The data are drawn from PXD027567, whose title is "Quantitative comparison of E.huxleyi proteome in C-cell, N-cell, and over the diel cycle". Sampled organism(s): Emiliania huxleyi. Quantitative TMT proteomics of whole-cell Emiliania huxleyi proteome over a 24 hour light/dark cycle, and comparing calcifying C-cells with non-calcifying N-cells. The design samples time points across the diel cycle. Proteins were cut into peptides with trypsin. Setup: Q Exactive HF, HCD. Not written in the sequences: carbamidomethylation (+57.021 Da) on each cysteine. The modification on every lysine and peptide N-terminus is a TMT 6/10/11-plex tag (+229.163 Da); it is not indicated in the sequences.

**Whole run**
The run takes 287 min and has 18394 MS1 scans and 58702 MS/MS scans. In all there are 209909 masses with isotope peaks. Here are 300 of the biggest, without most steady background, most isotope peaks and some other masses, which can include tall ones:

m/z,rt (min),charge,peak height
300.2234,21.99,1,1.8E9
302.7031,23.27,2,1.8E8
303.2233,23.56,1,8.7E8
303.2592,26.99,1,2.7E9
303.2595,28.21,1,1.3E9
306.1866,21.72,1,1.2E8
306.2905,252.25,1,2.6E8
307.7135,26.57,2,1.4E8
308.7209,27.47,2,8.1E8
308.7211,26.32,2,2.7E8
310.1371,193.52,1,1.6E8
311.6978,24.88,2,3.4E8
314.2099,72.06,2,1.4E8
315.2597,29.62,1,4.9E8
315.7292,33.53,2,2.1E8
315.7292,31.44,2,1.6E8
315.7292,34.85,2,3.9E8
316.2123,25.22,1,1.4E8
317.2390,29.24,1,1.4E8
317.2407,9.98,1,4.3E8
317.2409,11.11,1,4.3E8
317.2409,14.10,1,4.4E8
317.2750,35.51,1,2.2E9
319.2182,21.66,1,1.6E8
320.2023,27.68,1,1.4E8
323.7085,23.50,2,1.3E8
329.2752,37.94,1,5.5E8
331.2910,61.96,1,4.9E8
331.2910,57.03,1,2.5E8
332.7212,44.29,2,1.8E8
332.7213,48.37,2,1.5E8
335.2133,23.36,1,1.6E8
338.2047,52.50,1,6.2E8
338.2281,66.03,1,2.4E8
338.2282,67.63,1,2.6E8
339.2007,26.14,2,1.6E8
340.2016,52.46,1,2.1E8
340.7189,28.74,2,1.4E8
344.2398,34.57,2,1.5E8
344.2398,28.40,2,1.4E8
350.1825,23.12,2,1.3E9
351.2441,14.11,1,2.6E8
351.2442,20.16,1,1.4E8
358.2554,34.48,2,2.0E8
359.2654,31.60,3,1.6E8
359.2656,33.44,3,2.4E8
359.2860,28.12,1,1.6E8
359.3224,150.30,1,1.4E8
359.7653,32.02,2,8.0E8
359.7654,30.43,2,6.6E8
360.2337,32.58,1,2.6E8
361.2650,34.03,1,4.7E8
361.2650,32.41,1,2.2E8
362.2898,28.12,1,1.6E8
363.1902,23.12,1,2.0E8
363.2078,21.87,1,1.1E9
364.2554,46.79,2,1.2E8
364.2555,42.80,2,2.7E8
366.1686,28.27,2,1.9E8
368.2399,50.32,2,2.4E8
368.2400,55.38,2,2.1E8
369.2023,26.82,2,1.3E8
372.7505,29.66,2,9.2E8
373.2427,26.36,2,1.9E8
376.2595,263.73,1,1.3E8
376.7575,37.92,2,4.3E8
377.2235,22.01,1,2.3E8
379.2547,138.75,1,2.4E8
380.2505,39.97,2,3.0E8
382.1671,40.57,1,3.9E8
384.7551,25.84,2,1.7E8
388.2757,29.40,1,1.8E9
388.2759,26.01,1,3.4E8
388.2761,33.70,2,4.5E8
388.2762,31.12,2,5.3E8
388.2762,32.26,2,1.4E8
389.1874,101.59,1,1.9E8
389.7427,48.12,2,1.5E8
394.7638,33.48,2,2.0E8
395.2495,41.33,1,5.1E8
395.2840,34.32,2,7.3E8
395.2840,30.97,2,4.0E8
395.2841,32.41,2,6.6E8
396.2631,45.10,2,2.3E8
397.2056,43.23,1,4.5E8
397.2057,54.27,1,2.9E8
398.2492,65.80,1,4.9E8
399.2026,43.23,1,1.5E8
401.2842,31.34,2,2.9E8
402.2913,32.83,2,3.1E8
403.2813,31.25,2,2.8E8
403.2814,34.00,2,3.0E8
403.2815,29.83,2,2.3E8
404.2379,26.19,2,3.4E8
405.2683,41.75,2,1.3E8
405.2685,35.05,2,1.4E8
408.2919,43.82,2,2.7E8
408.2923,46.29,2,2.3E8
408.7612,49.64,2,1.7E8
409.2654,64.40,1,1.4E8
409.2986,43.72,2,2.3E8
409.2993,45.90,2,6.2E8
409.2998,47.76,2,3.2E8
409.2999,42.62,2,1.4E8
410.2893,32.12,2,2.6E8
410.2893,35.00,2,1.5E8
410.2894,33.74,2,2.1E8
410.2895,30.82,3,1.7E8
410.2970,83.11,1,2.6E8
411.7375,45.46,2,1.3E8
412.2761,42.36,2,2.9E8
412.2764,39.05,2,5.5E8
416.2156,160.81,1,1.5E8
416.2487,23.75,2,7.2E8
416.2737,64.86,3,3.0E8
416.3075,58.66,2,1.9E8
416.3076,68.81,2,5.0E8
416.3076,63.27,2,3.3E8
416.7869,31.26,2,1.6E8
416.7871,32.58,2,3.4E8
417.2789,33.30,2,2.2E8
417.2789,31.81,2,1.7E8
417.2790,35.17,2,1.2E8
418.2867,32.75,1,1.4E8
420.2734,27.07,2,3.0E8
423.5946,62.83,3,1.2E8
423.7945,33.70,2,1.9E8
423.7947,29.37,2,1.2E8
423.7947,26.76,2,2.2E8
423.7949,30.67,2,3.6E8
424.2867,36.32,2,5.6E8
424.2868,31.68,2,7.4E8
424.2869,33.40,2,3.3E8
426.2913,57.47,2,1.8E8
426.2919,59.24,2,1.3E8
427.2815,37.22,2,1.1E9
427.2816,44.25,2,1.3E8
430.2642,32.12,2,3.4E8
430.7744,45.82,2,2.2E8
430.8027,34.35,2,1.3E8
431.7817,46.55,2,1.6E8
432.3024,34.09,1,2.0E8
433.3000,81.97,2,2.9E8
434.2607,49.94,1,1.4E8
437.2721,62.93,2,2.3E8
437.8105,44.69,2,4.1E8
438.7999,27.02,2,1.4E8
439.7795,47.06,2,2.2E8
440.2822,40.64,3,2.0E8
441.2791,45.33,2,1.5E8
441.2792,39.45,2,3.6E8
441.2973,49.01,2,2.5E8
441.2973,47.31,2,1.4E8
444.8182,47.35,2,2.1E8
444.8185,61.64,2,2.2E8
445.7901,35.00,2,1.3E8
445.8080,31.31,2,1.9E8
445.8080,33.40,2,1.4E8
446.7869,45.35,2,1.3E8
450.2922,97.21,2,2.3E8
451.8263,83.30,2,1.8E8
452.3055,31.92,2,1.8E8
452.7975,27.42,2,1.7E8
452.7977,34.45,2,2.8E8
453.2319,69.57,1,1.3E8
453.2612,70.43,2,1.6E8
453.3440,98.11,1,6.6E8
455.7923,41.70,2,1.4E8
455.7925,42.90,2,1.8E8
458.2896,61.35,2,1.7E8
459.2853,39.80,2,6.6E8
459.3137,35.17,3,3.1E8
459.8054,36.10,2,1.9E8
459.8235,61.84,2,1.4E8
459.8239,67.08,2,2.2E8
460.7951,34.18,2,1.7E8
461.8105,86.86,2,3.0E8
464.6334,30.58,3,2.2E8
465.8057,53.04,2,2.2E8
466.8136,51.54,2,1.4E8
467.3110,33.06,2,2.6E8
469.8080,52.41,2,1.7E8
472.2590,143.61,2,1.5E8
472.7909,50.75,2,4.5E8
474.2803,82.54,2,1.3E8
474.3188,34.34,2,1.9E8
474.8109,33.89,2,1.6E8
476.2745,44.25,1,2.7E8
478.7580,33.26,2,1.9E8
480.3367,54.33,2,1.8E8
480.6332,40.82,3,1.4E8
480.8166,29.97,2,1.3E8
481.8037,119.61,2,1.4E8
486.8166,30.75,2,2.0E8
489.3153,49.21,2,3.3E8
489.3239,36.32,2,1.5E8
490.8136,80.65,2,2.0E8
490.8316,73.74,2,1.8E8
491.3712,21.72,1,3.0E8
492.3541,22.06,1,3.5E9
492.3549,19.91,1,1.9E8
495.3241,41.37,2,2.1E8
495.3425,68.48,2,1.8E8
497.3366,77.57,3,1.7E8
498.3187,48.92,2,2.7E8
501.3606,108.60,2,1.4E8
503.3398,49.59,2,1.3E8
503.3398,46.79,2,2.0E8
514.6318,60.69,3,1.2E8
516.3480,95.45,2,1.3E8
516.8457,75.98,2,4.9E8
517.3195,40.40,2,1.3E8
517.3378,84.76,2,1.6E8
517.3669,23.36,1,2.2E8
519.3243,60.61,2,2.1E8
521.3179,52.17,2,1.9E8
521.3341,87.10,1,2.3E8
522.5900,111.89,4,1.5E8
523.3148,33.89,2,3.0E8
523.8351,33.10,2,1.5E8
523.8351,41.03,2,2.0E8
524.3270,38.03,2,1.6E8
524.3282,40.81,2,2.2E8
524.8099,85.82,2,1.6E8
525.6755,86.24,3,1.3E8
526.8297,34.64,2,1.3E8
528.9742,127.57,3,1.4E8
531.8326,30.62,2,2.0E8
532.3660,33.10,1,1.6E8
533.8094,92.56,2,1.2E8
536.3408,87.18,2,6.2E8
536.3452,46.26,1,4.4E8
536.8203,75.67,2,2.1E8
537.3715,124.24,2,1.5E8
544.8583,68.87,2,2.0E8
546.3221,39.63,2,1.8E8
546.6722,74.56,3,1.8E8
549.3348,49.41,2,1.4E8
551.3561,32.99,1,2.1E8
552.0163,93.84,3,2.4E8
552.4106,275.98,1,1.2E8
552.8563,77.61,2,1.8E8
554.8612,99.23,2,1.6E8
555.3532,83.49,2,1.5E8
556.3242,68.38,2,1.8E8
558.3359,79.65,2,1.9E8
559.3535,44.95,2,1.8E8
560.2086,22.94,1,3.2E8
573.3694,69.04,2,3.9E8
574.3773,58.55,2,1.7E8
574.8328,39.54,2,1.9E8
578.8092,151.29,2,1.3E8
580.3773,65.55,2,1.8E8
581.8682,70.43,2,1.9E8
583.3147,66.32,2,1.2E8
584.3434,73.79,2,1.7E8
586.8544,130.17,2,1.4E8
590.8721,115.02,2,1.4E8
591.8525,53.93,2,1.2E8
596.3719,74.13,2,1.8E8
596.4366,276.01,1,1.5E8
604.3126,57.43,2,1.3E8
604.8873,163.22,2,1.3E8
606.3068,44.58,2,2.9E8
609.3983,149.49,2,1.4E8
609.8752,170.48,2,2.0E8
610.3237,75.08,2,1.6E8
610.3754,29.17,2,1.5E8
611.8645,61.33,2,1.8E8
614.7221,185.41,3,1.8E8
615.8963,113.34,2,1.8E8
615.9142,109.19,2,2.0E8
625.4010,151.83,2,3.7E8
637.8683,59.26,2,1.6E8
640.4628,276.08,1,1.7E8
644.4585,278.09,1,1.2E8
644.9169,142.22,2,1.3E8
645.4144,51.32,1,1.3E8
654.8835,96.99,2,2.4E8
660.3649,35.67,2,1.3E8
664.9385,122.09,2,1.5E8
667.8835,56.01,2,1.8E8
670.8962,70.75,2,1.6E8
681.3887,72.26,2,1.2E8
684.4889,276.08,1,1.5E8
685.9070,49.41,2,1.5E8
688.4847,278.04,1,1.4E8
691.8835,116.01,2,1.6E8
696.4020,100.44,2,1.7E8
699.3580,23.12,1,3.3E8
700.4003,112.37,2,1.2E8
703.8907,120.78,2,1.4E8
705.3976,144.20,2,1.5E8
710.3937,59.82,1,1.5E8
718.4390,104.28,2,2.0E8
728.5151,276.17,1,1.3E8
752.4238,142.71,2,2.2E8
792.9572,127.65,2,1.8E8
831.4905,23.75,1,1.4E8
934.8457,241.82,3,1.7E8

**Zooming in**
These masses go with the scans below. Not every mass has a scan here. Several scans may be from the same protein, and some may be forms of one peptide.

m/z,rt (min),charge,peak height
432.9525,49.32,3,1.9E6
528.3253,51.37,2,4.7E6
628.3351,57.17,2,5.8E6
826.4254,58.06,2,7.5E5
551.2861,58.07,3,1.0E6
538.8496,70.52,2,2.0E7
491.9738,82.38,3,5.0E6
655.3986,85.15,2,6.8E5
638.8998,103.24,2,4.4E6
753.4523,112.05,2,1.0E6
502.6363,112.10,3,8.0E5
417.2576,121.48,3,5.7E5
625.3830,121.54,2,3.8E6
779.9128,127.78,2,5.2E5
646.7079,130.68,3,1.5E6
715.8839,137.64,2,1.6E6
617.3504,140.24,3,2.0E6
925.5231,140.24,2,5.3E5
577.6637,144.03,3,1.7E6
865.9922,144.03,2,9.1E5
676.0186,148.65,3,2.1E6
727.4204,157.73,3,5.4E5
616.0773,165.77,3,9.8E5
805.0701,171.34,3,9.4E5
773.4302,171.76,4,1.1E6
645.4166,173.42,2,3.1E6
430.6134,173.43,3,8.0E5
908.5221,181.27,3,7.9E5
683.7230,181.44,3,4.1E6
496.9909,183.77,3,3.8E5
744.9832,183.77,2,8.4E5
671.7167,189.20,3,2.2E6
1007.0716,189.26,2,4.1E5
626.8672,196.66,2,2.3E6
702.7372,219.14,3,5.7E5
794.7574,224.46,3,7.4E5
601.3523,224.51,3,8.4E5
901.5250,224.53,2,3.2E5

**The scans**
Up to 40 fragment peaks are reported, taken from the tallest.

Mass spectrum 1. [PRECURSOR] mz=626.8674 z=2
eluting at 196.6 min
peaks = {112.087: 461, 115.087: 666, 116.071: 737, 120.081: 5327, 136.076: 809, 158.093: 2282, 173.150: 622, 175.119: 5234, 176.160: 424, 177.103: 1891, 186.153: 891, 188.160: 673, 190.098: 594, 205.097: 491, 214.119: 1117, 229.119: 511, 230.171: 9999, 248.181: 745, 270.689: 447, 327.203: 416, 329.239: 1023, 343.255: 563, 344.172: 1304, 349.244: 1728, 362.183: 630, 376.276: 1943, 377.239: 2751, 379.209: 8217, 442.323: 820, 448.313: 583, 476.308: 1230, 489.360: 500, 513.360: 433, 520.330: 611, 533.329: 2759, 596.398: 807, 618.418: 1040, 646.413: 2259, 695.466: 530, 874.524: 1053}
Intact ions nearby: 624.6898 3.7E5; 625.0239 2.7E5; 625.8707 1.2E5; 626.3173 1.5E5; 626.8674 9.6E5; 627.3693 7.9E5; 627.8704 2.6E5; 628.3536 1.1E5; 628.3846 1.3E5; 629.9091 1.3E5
Plausible peptides:
* FVGLIDGFR [near certain, 99%]
Peak identities: [(112.087, "immonium R-17"), (120.081, "immonium F"), (158.093, "y1-17"), (175.119, "y1"), (177.103, "int. GF-28"), (205.097, "int. GF"), (229.119, "int. ID"), (230.171, "whole tag"), (349.244, "a1"), (362.183, "y3-17"), (377.239, "b1"), (379.209, "y3"), (448.313, "a2"), (476.308, "b2"), (533.329, "b3"), (618.418, "a4"), (646.413, "b4"), (874.524, "b6")]

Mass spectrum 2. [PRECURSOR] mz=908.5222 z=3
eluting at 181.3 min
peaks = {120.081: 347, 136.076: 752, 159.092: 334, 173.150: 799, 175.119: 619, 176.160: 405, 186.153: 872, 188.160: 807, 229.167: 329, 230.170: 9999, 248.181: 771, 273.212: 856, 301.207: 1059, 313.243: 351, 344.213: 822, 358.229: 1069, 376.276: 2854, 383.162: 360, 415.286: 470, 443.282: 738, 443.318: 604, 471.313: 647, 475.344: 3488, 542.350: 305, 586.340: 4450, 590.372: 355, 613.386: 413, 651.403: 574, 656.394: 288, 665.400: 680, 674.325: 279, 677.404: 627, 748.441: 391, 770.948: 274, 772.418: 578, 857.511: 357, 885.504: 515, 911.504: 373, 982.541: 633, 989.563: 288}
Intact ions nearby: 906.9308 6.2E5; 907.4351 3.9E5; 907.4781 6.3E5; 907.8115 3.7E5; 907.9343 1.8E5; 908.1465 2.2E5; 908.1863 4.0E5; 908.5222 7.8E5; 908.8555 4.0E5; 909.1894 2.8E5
Plausible peptides:
* AGLDWISKPNTVAYASDVK isolated at M+1 [near certain, 99%]
Peak identities: [(136.076, "immonium Y"), (159.092, "immonium W"), (230.170, "whole tag"), (273.212, "a1"), (301.207, "b1"), (358.229, "b2"), (376.276, "y1"), (443.318, "a3"), (471.313, "b3"), (475.344, "y2"), (542.350, "int. SKP"), (586.340, "b4"), (590.372, "y3"), (656.394, "b8-18^2+"), (665.400, "b8^2+"), (677.404, "y4"), (748.441, "y5"), (770.948, "b10^2+"), (772.418, "b5"), (857.511, "a6"), (885.504, "b6"), (911.504, "y6"), (982.541, "y7")]

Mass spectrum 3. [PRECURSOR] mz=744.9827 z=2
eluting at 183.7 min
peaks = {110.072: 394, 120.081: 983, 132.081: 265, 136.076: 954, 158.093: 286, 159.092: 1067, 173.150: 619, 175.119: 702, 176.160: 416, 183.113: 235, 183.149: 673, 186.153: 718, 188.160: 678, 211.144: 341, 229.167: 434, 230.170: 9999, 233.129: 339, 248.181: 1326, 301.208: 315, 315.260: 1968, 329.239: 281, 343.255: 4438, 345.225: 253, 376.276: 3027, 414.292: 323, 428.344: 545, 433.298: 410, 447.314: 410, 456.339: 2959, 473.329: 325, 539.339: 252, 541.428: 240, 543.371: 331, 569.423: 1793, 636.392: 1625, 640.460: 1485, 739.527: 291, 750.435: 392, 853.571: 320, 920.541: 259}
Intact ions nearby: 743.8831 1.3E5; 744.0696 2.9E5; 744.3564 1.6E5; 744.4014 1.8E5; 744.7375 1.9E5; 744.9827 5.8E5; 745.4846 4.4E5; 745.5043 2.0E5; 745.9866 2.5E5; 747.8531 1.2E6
Plausible peptides:
* LLLAVNPYK [very likely, 90%]
* ILIAVNPYK [long shot, 10%]
I/L variants: identical fragment masses.
Peak identities (first sequence): [(136.076, "immonium Y"), (230.170, "whole tag"), (315.260, "a1"), (343.255, "b1"), (376.276, "y1"), (428.344, "a2"), (456.339, "b2"), (539.339, "y2"), (541.428, "a3"), (569.423, "b3"), (636.392, "y3"), (640.460, "b4"), (739.527, "b5"), (750.435, "y4"), (853.571, "b6"), (920.541, "y6")]

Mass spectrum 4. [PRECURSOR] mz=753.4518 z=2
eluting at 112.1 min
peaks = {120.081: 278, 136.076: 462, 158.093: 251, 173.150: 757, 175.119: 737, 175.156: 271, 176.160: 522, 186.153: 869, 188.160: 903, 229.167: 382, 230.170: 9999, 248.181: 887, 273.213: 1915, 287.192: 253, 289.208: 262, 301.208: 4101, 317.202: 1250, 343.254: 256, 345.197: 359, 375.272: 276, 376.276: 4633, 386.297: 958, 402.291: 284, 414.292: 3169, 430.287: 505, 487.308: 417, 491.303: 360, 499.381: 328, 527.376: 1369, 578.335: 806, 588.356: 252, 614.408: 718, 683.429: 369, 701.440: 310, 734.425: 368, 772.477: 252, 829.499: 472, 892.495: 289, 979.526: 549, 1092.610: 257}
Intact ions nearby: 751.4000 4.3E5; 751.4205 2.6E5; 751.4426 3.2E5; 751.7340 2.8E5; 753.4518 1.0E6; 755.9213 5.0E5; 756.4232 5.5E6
Plausible peptides:
* ALLSSAGVSDK [near certain, 99%]
Peak identities: [(230.170, "whole tag"), (273.213, "a1"), (301.208, "b1"), (376.276, "y1"), (386.297, "a2"), (414.292, "b2"), (491.303, "y2"), (499.381, "a3"), (527.376, "b3"), (578.335, "y3"), (614.408, "b4"), (683.429, "b5-18"), (701.440, "b5"), (734.425, "y5"), (772.477, "b6"), (829.499, "b7"), (892.495, "y7"), (979.526, "y8"), (1092.610, "y9")]

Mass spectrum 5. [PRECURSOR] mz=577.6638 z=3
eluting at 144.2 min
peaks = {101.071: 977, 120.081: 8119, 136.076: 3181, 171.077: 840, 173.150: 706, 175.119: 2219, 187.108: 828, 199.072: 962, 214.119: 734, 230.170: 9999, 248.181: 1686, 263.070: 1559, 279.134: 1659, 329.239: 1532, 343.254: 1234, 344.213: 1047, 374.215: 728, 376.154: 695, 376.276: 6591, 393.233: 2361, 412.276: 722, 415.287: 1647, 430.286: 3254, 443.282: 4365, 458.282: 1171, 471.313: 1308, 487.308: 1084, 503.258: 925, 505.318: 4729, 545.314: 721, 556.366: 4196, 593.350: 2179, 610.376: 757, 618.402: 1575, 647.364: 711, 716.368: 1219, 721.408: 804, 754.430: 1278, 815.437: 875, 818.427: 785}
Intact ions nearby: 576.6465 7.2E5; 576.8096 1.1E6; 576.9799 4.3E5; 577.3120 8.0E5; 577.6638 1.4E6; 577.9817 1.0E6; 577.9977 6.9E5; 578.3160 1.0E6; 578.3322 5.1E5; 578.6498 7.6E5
Plausible peptides:
* VTYQSTGFLEK [very likely, 95%]
Peak identities: [(101.071, "immonium Q"), (120.081, "immonium F"), (136.076, "immonium Y"), (230.170, "whole tag"), (329.239, "b1"), (376.276, "y1"), (412.276, "b2-18"), (430.286, "b2"), (487.308, "y2-18"), (505.318, "y2"), (593.350, "b3"), (618.402, "y3"), (721.408, "b4")]
Likely interfering peptide: GGVIM[Oxidation]DVVNVEQAR, 3+, precursor 577.98. Ions: y1 175.119, b2 344.213, y3 374.215, b3 443.282, y4 503.258, b4 556.366, y6 716.368, y7 815.437, b6 818.427

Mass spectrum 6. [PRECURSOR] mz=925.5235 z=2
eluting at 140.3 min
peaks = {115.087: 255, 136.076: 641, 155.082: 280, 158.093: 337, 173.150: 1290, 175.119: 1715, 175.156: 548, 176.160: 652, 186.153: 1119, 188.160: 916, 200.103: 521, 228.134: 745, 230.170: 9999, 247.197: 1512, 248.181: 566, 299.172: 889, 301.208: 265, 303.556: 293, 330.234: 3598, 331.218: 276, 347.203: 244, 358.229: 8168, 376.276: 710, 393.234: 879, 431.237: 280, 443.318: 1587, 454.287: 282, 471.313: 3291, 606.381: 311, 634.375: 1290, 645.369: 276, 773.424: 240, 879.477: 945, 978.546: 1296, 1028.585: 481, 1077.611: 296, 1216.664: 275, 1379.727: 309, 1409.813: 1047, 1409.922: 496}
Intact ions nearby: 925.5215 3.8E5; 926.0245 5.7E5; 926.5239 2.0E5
Plausible peptides:
* QLYTSGVVQAVQATR [near certain, 99%]
Peak identities: [(136.076, "immonium Y"), (158.093, "y1-17"), (175.119, "y1"), (200.103, "int. QA"), (228.134, "int. VQ"), (230.170, "whole tag"), (299.172, "int. VQA"), (330.234, "a1"), (347.203, "y3"), (358.229, "b1"), (443.318, "a2"), (454.287, "b2-17"), (471.313, "b2"), (606.381, "a3"), (634.375, "b3"), (645.369, "y6"), (773.424, "y7"), (879.477, "b6"), (978.546, "b7"), (1028.585, "y10"), (1077.611, "b8"), (1216.664, "y12"), (1379.727, "y13")]

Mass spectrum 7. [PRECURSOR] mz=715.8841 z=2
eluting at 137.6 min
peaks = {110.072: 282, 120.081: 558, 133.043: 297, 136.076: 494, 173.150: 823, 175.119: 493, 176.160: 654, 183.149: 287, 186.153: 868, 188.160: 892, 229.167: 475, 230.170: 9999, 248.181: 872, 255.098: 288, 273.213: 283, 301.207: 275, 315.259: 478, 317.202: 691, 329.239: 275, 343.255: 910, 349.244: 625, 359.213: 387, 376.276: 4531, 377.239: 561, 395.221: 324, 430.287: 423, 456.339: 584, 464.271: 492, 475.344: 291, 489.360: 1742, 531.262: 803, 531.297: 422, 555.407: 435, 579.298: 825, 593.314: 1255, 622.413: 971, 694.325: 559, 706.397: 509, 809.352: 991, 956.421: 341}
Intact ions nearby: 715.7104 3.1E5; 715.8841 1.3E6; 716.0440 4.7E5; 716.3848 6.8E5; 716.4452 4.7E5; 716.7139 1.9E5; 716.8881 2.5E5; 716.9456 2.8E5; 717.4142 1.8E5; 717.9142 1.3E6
Plausible peptides:
* FSDDDFVK [near certain, 99%]
Peak identities: [(120.081, "immonium F"), (230.170, "whole tag"), (349.244, "a1"), (376.276, "y1"), (377.239, "b1"), (464.271, "b2"), (475.344, "y2"), (579.298, "b3"), (622.413, "y3"), (694.325, "b4"), (809.352, "b5"), (956.421, "b6")]

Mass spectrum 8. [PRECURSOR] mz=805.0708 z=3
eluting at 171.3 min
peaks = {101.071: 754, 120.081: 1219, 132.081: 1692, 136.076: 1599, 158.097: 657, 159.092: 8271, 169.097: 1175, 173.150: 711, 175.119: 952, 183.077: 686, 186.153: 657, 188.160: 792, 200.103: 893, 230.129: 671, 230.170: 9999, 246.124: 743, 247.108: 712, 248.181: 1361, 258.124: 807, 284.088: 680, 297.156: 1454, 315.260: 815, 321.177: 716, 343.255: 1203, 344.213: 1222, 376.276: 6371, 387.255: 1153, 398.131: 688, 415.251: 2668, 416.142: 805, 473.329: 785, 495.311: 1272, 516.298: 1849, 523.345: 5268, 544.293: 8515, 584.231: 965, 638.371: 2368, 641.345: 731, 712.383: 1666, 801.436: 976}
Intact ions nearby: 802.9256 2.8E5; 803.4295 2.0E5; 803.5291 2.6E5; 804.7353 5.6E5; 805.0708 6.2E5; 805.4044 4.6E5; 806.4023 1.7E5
Plausible peptides:
* GGAEPAQGDDVWAQYDFK isolated at M+1 [near certain, 99%]
Peak identities: [(101.071, "immonium Q"), (120.081, "immonium F"), (136.076, "immonium Y"), (159.092, "immonium W"), (169.097, "int. PA"), (200.103, "int. AQ"), (230.129, "int. WA-28"), (230.170, "whole tag"), (258.124, "int. WA"), (297.156, "int. PAQ"), (344.213, "b2"), (376.276, "y1"), (387.255, "a3"), (415.251, "b3"), (416.142, "int. QGDD"), (516.298, "a4"), (523.345, "y2"), (544.293, "b4"), (584.231, "int. PAQGDD"), (638.371, "y3"), (641.345, "b5"), (712.383, "b6"), (801.436, "y4")]

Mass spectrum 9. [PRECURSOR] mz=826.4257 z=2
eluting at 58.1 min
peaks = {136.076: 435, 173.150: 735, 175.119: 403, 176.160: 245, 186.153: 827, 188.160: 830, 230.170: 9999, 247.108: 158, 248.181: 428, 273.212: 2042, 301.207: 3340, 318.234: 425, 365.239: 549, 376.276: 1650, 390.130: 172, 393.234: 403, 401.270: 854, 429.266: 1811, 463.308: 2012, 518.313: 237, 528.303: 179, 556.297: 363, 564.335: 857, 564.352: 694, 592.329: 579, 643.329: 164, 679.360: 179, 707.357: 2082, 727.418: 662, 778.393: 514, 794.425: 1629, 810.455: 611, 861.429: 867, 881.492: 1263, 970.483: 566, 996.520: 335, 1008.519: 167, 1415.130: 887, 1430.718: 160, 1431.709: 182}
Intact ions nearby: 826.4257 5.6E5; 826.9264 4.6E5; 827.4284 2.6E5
Plausible peptides:
* AQYDAM[Oxidation]YTSK [near certain, 99%]
Peak identities: [(136.076, "immonium Y"), (230.170, "whole tag"), (273.212, "a1"), (301.207, "b1"), (376.276, "y1"), (401.270, "a2"), (429.266, "b2"), (463.308, "y2"), (564.335, "a3"), (564.352, "y3"), (592.329, "b3"), (679.360, "a4"), (707.357, "b4"), (727.418, "y4"), (778.393, "b5"), (794.425, "parent-64^2+"), (810.455, "y5-64"), (861.429, "b6-64"), (881.492, "y6-64"), (996.520, "y7-64")]

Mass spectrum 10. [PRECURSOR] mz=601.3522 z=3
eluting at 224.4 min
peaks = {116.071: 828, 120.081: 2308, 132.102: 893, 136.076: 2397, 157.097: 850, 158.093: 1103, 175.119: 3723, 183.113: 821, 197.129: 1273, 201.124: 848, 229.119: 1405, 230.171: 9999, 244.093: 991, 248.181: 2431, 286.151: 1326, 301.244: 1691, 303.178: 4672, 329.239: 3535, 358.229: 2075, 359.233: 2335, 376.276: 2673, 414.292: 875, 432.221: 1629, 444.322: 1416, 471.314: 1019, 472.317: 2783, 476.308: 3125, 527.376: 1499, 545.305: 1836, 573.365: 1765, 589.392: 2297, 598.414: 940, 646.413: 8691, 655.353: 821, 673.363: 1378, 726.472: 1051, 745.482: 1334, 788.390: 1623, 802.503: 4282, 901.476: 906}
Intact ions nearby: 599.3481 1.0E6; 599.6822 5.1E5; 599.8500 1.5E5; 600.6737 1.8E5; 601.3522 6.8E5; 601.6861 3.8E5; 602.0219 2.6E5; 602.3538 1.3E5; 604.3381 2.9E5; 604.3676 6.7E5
Plausible peptides:
* VFLGVGVLDQLEQR [near certain, 99%]
Peak identities: [(120.081, "immonium F"), (157.097, "int. GV"), (158.093, "y1-17"), (175.119, "y1"), (201.124, "int. LD-28"), (229.119, "int. LD"), (230.171, "whole tag"), (244.093, "int. DQ"), (286.151, "y2-17"), (301.244, "a1"), (303.178, "y2"), (329.239, "b1"), (432.221, "y3"), (476.308, "b2"), (545.305, "y4"), (589.392, "b3"), (646.413, "b4"), (655.353, "y5-18"), (673.363, "y5"), (745.482, "b5"), (788.390, "y6"), (802.503, "b6"), (901.476, "y7")]

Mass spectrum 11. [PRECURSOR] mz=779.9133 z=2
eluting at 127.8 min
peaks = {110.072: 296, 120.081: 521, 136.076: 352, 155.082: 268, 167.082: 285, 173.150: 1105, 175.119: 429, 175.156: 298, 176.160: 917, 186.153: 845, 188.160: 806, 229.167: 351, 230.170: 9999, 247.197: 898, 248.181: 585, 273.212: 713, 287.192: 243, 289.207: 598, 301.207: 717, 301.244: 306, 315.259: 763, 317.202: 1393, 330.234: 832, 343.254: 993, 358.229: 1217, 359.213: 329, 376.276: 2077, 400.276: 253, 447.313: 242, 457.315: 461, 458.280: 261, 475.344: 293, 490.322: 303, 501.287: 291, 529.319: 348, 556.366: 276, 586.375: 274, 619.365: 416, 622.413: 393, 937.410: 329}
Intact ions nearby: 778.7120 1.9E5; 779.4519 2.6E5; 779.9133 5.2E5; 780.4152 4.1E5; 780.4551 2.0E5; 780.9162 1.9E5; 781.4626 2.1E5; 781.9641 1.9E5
Against scan 7, this peptide measures about 128.06 Da heavier. Shared peaks include that scan's y1, y2 and y3. Moved by the same mass: scan 7's b5 to 937.410 (b6 here).
Plausible peptides:
* QFSDDDFVK [near certain, 98%]
Peak identities: [(120.081, "immonium F"), (230.170, "whole tag"), (330.234, "a1"), (358.229, "b1"), (376.276, "y1"), (475.344, "y2"), (622.413, "y3"), (937.410, "b6")]

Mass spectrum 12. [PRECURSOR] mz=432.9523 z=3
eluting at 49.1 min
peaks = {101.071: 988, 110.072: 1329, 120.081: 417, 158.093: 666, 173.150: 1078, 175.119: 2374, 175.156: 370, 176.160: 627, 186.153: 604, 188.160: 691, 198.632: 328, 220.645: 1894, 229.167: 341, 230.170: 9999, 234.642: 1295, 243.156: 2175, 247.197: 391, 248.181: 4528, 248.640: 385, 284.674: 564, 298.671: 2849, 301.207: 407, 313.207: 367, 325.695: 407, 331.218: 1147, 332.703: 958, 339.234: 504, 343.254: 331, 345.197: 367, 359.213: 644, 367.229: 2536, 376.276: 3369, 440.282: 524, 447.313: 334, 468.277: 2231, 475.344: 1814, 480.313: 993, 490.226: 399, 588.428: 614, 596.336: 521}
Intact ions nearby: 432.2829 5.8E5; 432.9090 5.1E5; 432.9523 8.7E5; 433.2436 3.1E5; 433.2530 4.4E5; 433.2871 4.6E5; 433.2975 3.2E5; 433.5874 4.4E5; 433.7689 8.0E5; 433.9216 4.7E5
Plausible peptides:
* THQLIVK [likely, 80%]
Peak identities: [(101.071, "immonium Q"), (110.072, "immonium H"), (230.170, "whole tag"), (234.642, "b2^2+"), (298.671, "b3^2+"), (331.218, "b1"), (376.276, "y1"), (440.282, "a2"), (468.277, "b2"), (475.344, "y2"), (588.428, "y3"), (596.336, "b3")]

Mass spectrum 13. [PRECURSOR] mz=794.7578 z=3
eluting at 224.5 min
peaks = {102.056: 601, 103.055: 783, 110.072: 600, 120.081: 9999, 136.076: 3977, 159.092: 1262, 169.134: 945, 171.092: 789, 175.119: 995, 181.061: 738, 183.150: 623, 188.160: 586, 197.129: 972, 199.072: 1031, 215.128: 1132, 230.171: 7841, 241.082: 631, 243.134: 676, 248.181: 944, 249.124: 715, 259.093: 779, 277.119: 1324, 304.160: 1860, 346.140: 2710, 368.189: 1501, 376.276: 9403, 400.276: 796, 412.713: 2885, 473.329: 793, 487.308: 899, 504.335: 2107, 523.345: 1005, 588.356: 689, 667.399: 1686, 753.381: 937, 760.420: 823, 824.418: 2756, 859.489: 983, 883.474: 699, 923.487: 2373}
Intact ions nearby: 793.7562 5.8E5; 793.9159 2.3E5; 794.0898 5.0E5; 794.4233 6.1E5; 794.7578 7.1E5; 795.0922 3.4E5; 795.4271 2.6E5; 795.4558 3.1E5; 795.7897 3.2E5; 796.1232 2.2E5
Plausible peptides:
* M[Oxidation]FTQAVFESVLSEYQK isolated at M+1 [very likely, 90%]
Peak identities: [(102.056, "immonium E"), (120.081, "immonium F"), (136.076, "immonium Y"), (230.171, "whole tag"), (249.124, "int. FT"), (277.119, "int. FE"), (376.276, "y1"), (487.308, "y2-17"), (504.335, "y2"), (667.399, "y3"), (753.381, "b4"), (760.420, "b5-64"), (824.418, "b5"), (859.489, "b6-64"), (883.474, "y5"), (923.487, "b6")]

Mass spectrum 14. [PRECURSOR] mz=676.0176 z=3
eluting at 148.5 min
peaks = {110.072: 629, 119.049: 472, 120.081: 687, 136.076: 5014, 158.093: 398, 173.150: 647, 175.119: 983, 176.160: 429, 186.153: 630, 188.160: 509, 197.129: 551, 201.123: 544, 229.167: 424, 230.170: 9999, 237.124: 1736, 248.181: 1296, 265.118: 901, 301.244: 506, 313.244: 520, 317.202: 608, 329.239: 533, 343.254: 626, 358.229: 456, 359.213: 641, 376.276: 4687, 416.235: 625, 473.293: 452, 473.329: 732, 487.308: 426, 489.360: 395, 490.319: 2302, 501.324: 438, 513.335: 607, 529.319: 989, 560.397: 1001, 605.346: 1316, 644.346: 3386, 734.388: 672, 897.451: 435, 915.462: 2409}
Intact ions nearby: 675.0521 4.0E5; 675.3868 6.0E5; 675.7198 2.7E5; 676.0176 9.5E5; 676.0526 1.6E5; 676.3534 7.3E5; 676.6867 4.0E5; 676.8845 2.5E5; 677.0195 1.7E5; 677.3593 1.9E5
Plausible peptides:
* EGIDVGDITYEDNK [near certain, 99%]
Peak identities: [(136.076, "immonium Y"), (230.170, "whole tag"), (237.124, "int. TY-28"), (265.118, "int. TY"), (359.213, "b1"), (376.276, "y1"), (416.235, "b2"), (473.293, "y2-17"), (490.319, "y2"), (501.324, "a3"), (529.319, "b3"), (605.346, "y3"), (644.346, "b4"), (734.388, "y4"), (897.451, "y5"), (915.462, "b7")]

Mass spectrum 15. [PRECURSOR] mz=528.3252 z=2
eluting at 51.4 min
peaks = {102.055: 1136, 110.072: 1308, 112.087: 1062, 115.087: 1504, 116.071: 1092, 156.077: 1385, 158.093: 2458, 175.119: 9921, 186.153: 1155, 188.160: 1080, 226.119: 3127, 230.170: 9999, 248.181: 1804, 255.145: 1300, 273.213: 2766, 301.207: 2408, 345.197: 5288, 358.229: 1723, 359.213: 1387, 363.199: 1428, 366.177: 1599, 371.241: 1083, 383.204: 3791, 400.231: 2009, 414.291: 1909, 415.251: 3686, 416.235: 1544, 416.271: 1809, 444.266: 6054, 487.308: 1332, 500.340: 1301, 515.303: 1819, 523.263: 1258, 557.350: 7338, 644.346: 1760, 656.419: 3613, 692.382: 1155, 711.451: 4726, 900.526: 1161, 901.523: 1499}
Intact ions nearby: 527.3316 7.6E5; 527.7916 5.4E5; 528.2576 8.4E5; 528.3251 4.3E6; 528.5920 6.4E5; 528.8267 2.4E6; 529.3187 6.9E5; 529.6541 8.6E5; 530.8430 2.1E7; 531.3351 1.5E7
Plausible peptides:
* DVIVPQR [toss-up, 55%]
Peak identities: [(112.087, "immonium R-17"), (158.093, "y1-17"), (175.119, "y1"), (226.119, "int. PQ"), (230.170, "whole tag"), (345.197, "b1"), (383.204, "y3-17"), (400.231, "y3"), (416.271, "a2"), (444.266, "b2"), (557.350, "b3"), (656.419, "b4"), (711.451, "y6")]

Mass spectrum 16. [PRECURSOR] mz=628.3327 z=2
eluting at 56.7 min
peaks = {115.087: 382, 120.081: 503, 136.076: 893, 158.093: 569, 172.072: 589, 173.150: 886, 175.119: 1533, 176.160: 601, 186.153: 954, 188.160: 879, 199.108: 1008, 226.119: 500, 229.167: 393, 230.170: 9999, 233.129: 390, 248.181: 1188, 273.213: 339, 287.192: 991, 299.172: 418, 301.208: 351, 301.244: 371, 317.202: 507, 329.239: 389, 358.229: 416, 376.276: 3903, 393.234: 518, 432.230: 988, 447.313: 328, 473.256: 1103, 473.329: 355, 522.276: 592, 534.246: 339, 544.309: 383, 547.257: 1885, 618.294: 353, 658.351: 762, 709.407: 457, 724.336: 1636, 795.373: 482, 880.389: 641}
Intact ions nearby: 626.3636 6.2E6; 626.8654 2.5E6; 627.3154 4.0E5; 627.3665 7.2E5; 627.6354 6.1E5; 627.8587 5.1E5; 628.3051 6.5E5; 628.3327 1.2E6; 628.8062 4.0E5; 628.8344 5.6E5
Plausible peptides:
* SDDAFDK [near certain, 98%]
Peak identities: [(120.081, "immonium F"), (230.170, "whole tag"), (317.202, "b1"), (376.276, "y1"), (432.230, "b2"), (547.257, "b3"), (618.294, "b4"), (709.407, "y4"), (880.389, "b6")]

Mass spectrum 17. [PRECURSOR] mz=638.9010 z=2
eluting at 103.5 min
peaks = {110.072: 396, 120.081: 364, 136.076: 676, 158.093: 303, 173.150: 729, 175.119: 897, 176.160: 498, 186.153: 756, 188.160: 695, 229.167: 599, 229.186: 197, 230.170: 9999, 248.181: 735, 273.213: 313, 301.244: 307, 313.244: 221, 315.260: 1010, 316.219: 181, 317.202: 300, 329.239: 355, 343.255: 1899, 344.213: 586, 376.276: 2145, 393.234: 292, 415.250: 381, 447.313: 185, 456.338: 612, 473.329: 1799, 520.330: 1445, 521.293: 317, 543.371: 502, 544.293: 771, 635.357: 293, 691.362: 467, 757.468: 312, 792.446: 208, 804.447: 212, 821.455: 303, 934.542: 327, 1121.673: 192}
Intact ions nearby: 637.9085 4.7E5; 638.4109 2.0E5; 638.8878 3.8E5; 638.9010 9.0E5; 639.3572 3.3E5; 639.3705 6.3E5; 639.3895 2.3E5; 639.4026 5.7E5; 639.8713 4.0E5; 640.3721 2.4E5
Plausible peptides:
* IISVDGSK [near certain, 99%]
Peak identities: [(230.170, "whole tag"), (315.260, "a1"), (343.255, "b1"), (376.276, "y1"), (456.338, "b2"), (520.330, "y3"), (543.371, "b3"), (635.357, "y4"), (757.468, "b5"), (821.455, "y6"), (934.542, "y7")]

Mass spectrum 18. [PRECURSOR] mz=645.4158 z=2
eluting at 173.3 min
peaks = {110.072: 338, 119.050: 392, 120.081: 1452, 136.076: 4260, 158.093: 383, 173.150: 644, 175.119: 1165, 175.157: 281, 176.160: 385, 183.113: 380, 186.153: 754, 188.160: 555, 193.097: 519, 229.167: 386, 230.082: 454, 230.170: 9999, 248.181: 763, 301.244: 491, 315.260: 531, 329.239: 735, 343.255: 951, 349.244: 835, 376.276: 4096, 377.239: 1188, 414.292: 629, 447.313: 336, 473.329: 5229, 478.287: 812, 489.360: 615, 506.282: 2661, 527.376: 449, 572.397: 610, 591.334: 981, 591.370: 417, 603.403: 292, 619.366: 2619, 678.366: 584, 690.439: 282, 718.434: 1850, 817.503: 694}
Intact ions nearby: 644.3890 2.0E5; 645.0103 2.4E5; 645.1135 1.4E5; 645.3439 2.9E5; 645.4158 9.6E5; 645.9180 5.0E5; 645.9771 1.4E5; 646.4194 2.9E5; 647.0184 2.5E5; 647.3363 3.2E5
Plausible peptides:
* FELVVPK [near certain, 99%]
Peak identities: [(120.081, "immonium F"), (230.170, "whole tag"), (349.244, "a1"), (376.276, "y1"), (377.239, "b1"), (473.329, "y2"), (478.287, "a2"), (506.282, "b2"), (572.397, "y3"), (591.370, "a3"), (619.366, "b3"), (690.439, "a4"), (718.434, "b4"), (817.503, "b5")]

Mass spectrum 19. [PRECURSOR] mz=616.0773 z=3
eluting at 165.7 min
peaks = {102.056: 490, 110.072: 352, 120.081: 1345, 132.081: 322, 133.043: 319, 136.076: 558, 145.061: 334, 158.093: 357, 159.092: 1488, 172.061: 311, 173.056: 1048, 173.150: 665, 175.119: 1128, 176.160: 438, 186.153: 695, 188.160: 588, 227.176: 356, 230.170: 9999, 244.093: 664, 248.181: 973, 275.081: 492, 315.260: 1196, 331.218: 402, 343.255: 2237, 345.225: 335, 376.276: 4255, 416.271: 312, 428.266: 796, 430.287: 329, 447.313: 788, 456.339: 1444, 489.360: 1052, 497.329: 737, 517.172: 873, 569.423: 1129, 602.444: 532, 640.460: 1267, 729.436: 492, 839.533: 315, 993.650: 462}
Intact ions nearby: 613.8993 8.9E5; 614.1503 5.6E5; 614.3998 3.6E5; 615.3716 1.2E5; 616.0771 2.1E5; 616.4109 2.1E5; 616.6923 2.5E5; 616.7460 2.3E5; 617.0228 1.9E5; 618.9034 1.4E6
Against scan 3, this peptide measures about 357.26 Da heavier. The peaks in common include that scan's b1, b2, b3, b4 and y1. Shifted by that mass: scan 3's y3 to 993.650 (y4 here).
Plausible peptides:
* LLLAVNPYKK [very likely, 90%]
* ILIAVNPYKK [long shot, 10%]
I/L variants: identical fragment masses.
Peak identities (first sequence): [(136.076, "immonium Y"), (230.170, "whole tag"), (315.260, "a1"), (343.255, "b1"), (376.276, "y1"), (456.339, "b2"), (497.329, "y4^2+"), (569.423, "b3"), (640.460, "b4"), (993.650, "y4")]

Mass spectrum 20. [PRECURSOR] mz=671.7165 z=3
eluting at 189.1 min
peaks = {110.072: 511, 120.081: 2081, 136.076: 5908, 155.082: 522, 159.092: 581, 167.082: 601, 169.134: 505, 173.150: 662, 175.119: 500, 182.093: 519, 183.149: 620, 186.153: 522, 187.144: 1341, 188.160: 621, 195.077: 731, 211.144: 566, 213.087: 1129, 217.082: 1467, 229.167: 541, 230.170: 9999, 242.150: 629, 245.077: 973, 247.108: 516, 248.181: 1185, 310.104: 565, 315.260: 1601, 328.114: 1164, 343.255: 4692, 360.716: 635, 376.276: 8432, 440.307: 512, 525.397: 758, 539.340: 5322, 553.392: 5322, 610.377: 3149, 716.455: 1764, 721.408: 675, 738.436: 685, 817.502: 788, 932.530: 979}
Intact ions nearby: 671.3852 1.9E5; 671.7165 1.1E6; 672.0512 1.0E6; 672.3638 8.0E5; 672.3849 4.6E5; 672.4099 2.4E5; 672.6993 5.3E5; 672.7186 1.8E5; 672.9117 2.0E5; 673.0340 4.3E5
Plausible peptides:
* LPLYTDETLQAYK [near certain, 99%]
Peak identities: [(136.076, "immonium Y"), (183.149, "int. PL-28"), (211.144, "int. PL"), (217.082, "int. TD"), (230.170, "whole tag"), (242.150, "int. LQ"), (245.077, "int. DE"), (315.260, "a1"), (343.255, "b1"), (376.276, "y1"), (440.307, "b2"), (525.397, "a3"), (539.340, "y2"), (553.392, "b3"), (610.377, "y3"), (716.455, "b4"), (721.408, "y4-17"), (738.436, "y4"), (817.502, "b5"), (932.530, "b6")]

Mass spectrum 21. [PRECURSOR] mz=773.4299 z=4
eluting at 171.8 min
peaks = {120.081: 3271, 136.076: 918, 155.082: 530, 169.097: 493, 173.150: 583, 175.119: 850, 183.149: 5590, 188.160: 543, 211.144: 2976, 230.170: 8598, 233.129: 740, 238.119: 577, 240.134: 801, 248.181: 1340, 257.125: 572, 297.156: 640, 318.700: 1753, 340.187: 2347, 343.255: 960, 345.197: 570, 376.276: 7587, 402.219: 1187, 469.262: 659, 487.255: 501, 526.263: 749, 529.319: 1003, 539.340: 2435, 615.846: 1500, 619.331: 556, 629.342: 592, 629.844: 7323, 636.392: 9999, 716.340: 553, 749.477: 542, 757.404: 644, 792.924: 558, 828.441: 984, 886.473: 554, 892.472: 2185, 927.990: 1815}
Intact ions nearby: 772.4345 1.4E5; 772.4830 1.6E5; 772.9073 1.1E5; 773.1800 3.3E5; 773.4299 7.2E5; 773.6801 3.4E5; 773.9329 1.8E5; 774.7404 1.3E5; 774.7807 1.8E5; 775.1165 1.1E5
Plausible peptides:
* GDAGGEGGAKPGTAAQAPIEFLPYK isolated at M+1 [near certain, 99%]
Peak identities: [(120.081, "immonium F"), (136.076, "immonium Y"), (155.082, "int. PG"), (169.097, "int. AP"), (183.149, "int. PI-28"), (211.144, "int. PI"), (230.170, "whole tag"), (297.156, "int. QAP"), (318.700, "y3^2+"), (340.187, "int. PIE"), (376.276, "y1"), (402.219, "b2"), (487.255, "int. PIEF"), (526.263, "int. PGTAAQ"), (539.340, "y2"), (629.844, "b10^2+"), (636.392, "y3"), (716.340, "b6"), (749.477, "y4"), (757.404, "b13^2+"), (792.924, "b14^2+"), (828.441, "b15^2+"), (892.472, "b16^2+"), (927.990, "b17^2+")]

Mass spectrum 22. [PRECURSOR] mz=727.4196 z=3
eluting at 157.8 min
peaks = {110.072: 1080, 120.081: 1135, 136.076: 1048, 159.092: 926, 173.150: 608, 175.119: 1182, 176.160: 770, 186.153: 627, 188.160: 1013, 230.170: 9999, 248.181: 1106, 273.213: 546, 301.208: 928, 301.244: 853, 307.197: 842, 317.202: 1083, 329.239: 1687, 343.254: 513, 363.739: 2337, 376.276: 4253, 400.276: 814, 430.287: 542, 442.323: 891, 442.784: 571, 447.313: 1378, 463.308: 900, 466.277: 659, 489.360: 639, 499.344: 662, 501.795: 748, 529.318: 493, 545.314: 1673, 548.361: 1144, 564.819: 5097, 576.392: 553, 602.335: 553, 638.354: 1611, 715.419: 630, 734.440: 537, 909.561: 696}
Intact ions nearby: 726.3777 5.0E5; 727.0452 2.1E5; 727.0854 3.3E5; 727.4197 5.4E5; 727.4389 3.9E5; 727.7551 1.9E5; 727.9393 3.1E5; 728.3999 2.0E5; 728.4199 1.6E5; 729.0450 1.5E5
Plausible peptides:
* KAPEEDFVAWTAK isolated at M+1 [near certain, 99%]
Peak identities: [(120.081, "immonium F"), (159.092, "immonium W"), (230.170, "whole tag"), (376.276, "y1"), (430.287, "y2-17"), (442.784, "b4^2+"), (447.313, "y2"), (548.361, "y3"), (564.819, "b6^2+"), (638.354, "b7^2+"), (734.440, "y4")]

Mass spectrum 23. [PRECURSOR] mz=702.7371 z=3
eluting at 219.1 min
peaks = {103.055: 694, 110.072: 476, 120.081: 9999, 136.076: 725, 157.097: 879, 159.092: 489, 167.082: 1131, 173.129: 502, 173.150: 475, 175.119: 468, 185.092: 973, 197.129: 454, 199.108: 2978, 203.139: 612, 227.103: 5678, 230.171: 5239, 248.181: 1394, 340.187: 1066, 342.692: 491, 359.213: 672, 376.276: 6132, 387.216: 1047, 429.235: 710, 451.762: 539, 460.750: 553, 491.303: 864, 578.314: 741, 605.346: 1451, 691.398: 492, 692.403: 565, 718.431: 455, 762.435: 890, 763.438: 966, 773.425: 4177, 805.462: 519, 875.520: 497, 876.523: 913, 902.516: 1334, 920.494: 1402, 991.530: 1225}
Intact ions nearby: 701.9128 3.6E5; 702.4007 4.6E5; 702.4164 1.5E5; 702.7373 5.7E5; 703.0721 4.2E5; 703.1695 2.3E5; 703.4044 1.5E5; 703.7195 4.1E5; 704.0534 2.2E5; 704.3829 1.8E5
Plausible peptides:
* ELTEAFAVIPSLNDK isolated at M+1 [near certain, 99%]
Peak identities: [(120.081, "immonium F"), (157.097, "int. PS-28"), (167.082, "int. PS-18"), (185.092, "int. PS"), (230.171, "whole tag"), (359.213, "b1"), (376.276, "y1"), (451.762, "y6^2+"), (491.303, "y2"), (605.346, "y3"), (718.431, "y4"), (773.425, "b5"), (805.462, "y5"), (902.516, "y6"), (920.494, "b6"), (991.530, "b7")]

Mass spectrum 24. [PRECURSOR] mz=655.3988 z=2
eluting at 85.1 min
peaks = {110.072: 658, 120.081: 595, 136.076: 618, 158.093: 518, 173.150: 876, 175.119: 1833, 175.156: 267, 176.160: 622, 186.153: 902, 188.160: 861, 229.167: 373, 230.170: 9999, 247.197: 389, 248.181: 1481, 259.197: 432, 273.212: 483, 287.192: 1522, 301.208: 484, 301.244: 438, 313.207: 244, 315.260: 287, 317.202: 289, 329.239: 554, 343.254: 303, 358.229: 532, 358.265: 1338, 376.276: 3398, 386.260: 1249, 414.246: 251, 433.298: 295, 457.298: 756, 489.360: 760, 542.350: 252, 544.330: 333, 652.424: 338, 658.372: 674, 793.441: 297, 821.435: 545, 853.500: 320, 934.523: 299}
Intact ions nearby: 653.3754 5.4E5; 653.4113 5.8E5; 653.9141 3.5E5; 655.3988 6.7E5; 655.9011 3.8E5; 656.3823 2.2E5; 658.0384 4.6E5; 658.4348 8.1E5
Plausible peptides:
* GVASNYLK [near certain, 99%]
Peak identities: [(136.076, "immonium Y"), (230.170, "whole tag"), (259.197, "a1"), (287.192, "b1"), (358.265, "a2"), (376.276, "y1"), (386.260, "b2"), (457.298, "b3"), (489.360, "y2"), (544.330, "b4"), (652.424, "y3"), (658.372, "b5"), (793.441, "a6"), (821.435, "b6"), (853.500, "y5"), (934.523, "b7")]

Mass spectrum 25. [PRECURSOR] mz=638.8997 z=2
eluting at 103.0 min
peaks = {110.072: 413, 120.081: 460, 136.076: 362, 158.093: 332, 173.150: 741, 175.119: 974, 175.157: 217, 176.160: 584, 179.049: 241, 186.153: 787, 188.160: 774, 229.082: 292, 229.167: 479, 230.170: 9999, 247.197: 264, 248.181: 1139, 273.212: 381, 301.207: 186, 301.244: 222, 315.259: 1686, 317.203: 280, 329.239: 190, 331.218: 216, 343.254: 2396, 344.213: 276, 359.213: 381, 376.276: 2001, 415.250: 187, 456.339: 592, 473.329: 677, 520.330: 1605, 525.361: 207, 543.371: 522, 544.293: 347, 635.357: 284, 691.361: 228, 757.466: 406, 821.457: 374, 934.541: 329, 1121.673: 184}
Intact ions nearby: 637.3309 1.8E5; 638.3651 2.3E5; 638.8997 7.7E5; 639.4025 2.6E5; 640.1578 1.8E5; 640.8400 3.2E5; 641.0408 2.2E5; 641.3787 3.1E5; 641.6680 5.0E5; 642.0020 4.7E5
Same precursor as scan 17. The peaks in common include scan 17's b2, b3, b5, y1, y3, y4, y6 and y7.
Plausible peptides:
* IISVDGSK [near certain, 99%]
Peak identities: [(230.170, "whole tag"), (315.259, "a1"), (343.254, "b1"), (376.276, "y1"), (456.339, "b2"), (520.330, "y3"), (525.361, "b3-18"), (543.371, "b3"), (635.357, "y4"), (757.466, "b5"), (821.457, "y6"), (934.541, "y7")]

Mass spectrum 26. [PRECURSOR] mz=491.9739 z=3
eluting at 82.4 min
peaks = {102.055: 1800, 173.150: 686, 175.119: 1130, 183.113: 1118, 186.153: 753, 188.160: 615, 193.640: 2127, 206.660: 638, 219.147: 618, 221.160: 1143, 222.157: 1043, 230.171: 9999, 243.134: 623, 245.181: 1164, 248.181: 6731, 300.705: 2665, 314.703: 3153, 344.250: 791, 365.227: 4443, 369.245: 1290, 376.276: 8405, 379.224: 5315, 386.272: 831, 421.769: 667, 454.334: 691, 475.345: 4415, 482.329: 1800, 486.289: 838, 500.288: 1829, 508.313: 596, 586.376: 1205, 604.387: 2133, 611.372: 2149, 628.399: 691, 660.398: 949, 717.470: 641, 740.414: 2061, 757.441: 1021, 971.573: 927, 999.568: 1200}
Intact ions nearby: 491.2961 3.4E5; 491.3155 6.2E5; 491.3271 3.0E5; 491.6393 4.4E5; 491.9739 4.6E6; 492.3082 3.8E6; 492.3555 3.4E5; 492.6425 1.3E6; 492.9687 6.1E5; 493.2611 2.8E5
Plausible peptides:
* RIEEIEVK [near certain, 99%]
Peak identities: [(102.055, "immonium E"), (193.640, "b1^2+"), (230.171, "whole tag"), (243.134, "int. IE"), (314.703, "b3^2+"), (376.276, "y1"), (379.224, "b4^2+"), (386.272, "b1"), (475.345, "y2"), (482.329, "b2-17"), (500.288, "b6^2+"), (586.376, "y3-18"), (604.387, "y3"), (611.372, "b3-17"), (628.399, "b3"), (717.470, "y4"), (740.414, "b4-17"), (757.441, "b4"), (971.573, "a6"), (999.568, "b6")]

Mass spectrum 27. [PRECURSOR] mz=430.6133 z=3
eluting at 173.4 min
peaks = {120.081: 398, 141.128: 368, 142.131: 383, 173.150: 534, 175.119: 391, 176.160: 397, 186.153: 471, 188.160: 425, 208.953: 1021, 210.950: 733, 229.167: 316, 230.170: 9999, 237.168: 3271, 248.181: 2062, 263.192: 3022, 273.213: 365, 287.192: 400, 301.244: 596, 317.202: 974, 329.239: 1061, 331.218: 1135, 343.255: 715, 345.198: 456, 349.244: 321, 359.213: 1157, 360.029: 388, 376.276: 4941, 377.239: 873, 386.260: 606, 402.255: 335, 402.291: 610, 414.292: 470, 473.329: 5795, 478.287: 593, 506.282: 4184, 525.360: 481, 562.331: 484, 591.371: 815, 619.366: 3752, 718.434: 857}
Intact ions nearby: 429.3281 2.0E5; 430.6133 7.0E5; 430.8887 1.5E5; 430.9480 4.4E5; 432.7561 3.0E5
Same neutral mass as scan 18, at another charge and at about the same time. Shared peaks include scan 18's b1, b2, b3, b4, y1 and y2.
Plausible peptides:
* FELVVPK [near certain, 99%]
Peak identities: [(120.081, "immonium F"), (230.170, "whole tag"), (237.168, "y2^2+"), (349.244, "a1"), (376.276, "y1"), (377.239, "b1"), (473.329, "y2"), (478.287, "a2"), (506.282, "b2"), (591.371, "a3"), (619.366, "b3"), (718.434, "b4")]

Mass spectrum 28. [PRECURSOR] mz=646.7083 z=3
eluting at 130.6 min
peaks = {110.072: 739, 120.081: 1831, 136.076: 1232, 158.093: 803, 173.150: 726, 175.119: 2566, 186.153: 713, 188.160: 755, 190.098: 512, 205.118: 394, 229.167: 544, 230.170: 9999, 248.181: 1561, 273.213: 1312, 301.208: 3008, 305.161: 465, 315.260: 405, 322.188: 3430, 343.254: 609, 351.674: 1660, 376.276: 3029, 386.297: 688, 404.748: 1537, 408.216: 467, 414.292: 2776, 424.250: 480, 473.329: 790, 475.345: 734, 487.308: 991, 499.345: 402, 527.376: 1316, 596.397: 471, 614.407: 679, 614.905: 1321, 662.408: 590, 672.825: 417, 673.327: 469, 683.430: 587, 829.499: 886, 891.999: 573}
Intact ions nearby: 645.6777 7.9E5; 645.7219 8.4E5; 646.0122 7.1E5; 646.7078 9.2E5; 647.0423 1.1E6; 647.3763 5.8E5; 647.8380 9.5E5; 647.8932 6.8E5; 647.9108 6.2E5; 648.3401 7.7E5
Compared with scan 4, the neutral mass is about 432.21 Da heavier. Shared peaks include that scan's b1, b2, b3, b4 and b7.
Plausible peptides:
* ALLSSAGVSDKEFR [near certain, 99%]
Peak identities: [(120.081, "immonium F"), (158.093, "y1-17"), (175.119, "y1"), (230.170, "whole tag"), (273.213, "a1"), (301.208, "b1"), (305.161, "y2-17"), (322.188, "y2"), (386.297, "a2"), (404.748, "y4^2+"), (414.292, "b2"), (487.308, "int. KE"), (527.376, "b3"), (596.397, "b4-18"), (614.407, "b4"), (683.430, "b5-18"), (829.499, "b7")]

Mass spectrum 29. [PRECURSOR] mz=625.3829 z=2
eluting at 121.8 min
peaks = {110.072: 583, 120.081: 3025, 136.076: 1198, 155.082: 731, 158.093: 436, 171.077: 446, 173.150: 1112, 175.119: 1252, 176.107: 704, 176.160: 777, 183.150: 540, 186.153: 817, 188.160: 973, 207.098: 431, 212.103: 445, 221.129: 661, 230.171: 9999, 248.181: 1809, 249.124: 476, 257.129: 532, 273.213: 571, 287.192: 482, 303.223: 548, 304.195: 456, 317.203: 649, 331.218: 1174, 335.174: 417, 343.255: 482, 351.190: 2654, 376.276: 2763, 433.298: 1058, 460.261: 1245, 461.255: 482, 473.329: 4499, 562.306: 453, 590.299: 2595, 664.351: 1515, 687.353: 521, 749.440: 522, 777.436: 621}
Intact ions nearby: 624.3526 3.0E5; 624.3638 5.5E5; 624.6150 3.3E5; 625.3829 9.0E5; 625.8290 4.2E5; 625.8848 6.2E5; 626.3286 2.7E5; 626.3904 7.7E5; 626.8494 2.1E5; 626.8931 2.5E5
Plausible peptides:
* TEFGLPK [near certain, 98%]
Peak identities: [(120.081, "immonium F"), (230.171, "whole tag"), (303.223, "a1"), (331.218, "b1"), (376.276, "y1"), (460.261, "b2"), (473.329, "y2"), (664.351, "b4"), (749.440, "a5"), (777.436, "b5")]

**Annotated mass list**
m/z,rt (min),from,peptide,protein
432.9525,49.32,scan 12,THQLIVK (uncertain),"Uncharacterized protein (R1EBL1), if the peptide is right"
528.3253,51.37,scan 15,DVIVPQR (uncertain),"Uncharacterized protein (R1EBL1), if the peptide is right"
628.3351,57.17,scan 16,SDDAFDK,Uncharacterized protein (R1EBL1)
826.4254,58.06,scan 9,AQYDAM[Oxidation]YTSK,Uncharacterized protein (R1EBL1)
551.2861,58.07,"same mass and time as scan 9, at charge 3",AQYDAM[Oxidation]YTSK,Uncharacterized protein (R1EBL1)
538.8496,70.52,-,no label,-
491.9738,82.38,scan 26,RIEEIEVK,Uncharacterized protein (R1EBL1)
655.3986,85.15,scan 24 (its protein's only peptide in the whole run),GVASNYLK,NADPH--hemoprotein reductase (R1BX83) (rests on one peptide)
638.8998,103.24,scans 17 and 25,IISVDGSK,Uncharacterized protein (R1EBL1)
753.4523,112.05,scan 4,ALLSSAGVSDK,Uncharacterized protein (R1EBL1)
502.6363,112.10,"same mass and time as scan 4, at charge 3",ALLSSAGVSDK,Uncharacterized protein (R1EBL1)
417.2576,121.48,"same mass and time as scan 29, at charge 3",TEFGLPK,Uncharacterized protein (R1EBL1)
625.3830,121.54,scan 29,TEFGLPK,Uncharacterized protein (R1EBL1)
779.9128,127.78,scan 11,QFSDDDFVK,Uncharacterized protein (R1EBL1)
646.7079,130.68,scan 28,ALLSSAGVSDKEFR,Uncharacterized protein (R1EBL1)
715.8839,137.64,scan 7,FSDDDFVK,Uncharacterized protein (R1EBL1)
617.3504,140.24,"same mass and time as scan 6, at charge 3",QLYTSGVVQAVQATR,Uncharacterized protein (R1EBL1)
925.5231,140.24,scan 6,QLYTSGVVQAVQATR,Uncharacterized protein (R1EBL1)
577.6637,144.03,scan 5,VTYQSTGFLEK,Uncharacterized protein (R1EBL1)
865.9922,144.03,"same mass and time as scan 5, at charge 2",VTYQSTGFLEK,Uncharacterized protein (R1EBL1)
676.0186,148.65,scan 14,EGIDVGDITYEDNK,Uncharacterized protein (R1EBL1)
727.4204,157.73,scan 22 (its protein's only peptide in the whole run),KAPEEDFVAWTAK isolated at M+1,NADPH--hemoprotein reductase (R1BX83) (rests on one peptide)
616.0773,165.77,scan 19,LLLAVNPYKK,Uncharacterized protein (R1EBL1)
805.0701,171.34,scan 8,GGAEPAQGDDVWAQYDFK isolated at M+1,Uncharacterized protein (R1EBL1)
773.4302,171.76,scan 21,GDAGGEGGAKPGTAAQAPIEFLPYK isolated at M+1,Uncharacterized protein (R1EBL1)
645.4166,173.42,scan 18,FELVVPK,Uncharacterized protein (R1EBL1)
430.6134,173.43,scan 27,FELVVPK,Uncharacterized protein (R1EBL1)
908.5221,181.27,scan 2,AGLDWISKPNTVAYASDVK isolated at M+1,Uncharacterized protein (R1EBL1)
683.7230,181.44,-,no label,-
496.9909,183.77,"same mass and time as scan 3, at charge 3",LLLAVNPYK,Uncharacterized protein (R1EBL1)
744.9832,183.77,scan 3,LLLAVNPYK,Uncharacterized protein (R1EBL1)
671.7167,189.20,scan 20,LPLYTDETLQAYK,Uncharacterized protein (R1EBL1)
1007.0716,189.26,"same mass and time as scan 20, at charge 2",LPLYTDETLQAYK,Uncharacterized protein (R1EBL1)
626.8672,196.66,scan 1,FVGLIDGFR,Uncharacterized protein (R1EBL1)
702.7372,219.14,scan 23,ELTEAFAVIPSLNDK isolated at M+1,Uncharacterized protein (R1EBL1)
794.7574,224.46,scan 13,M[Oxidation]FTQAVFESVLSEYQK isolated at M+1,Uncharacterized protein (R1EBL1)
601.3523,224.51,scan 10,VFLGVGVLDQLEQR,Uncharacterized protein (R1EBL1)
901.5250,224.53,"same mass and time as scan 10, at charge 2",VFLGVGVLDQLEQR,Uncharacterized protein (R1EBL1)

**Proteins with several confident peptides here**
- Scans 1, 2, 3, 4, 5, 6, 7, 8, 9, 10, 11, 13, 14, 16, 17, 18, 19, 20, 21, 23, 25, 26, 27, 28 and 29: 23 peptides of Uncharacterized protein (EMIHUDRAFT_450657, R1EBL1). These scans cover residues 83-105, 260-266, 296-310, 370-388, 453-482, 546-556, 570-578, 601-609, 649-663, 679-685, 698-711, 717-730, 816-833, 911-945, 1080-1087, 1126-1133 and 1223-1229 of its 1306 residues. Scans 12 and 15 may belong here too.
- Scans 22 and 24: 2 peptides of NADPH--hemoprotein reductase (EMIHUDRAFT_461605, R1BX83). These scans cover residues 736-748 and 1047-1054 of its 1233 residues.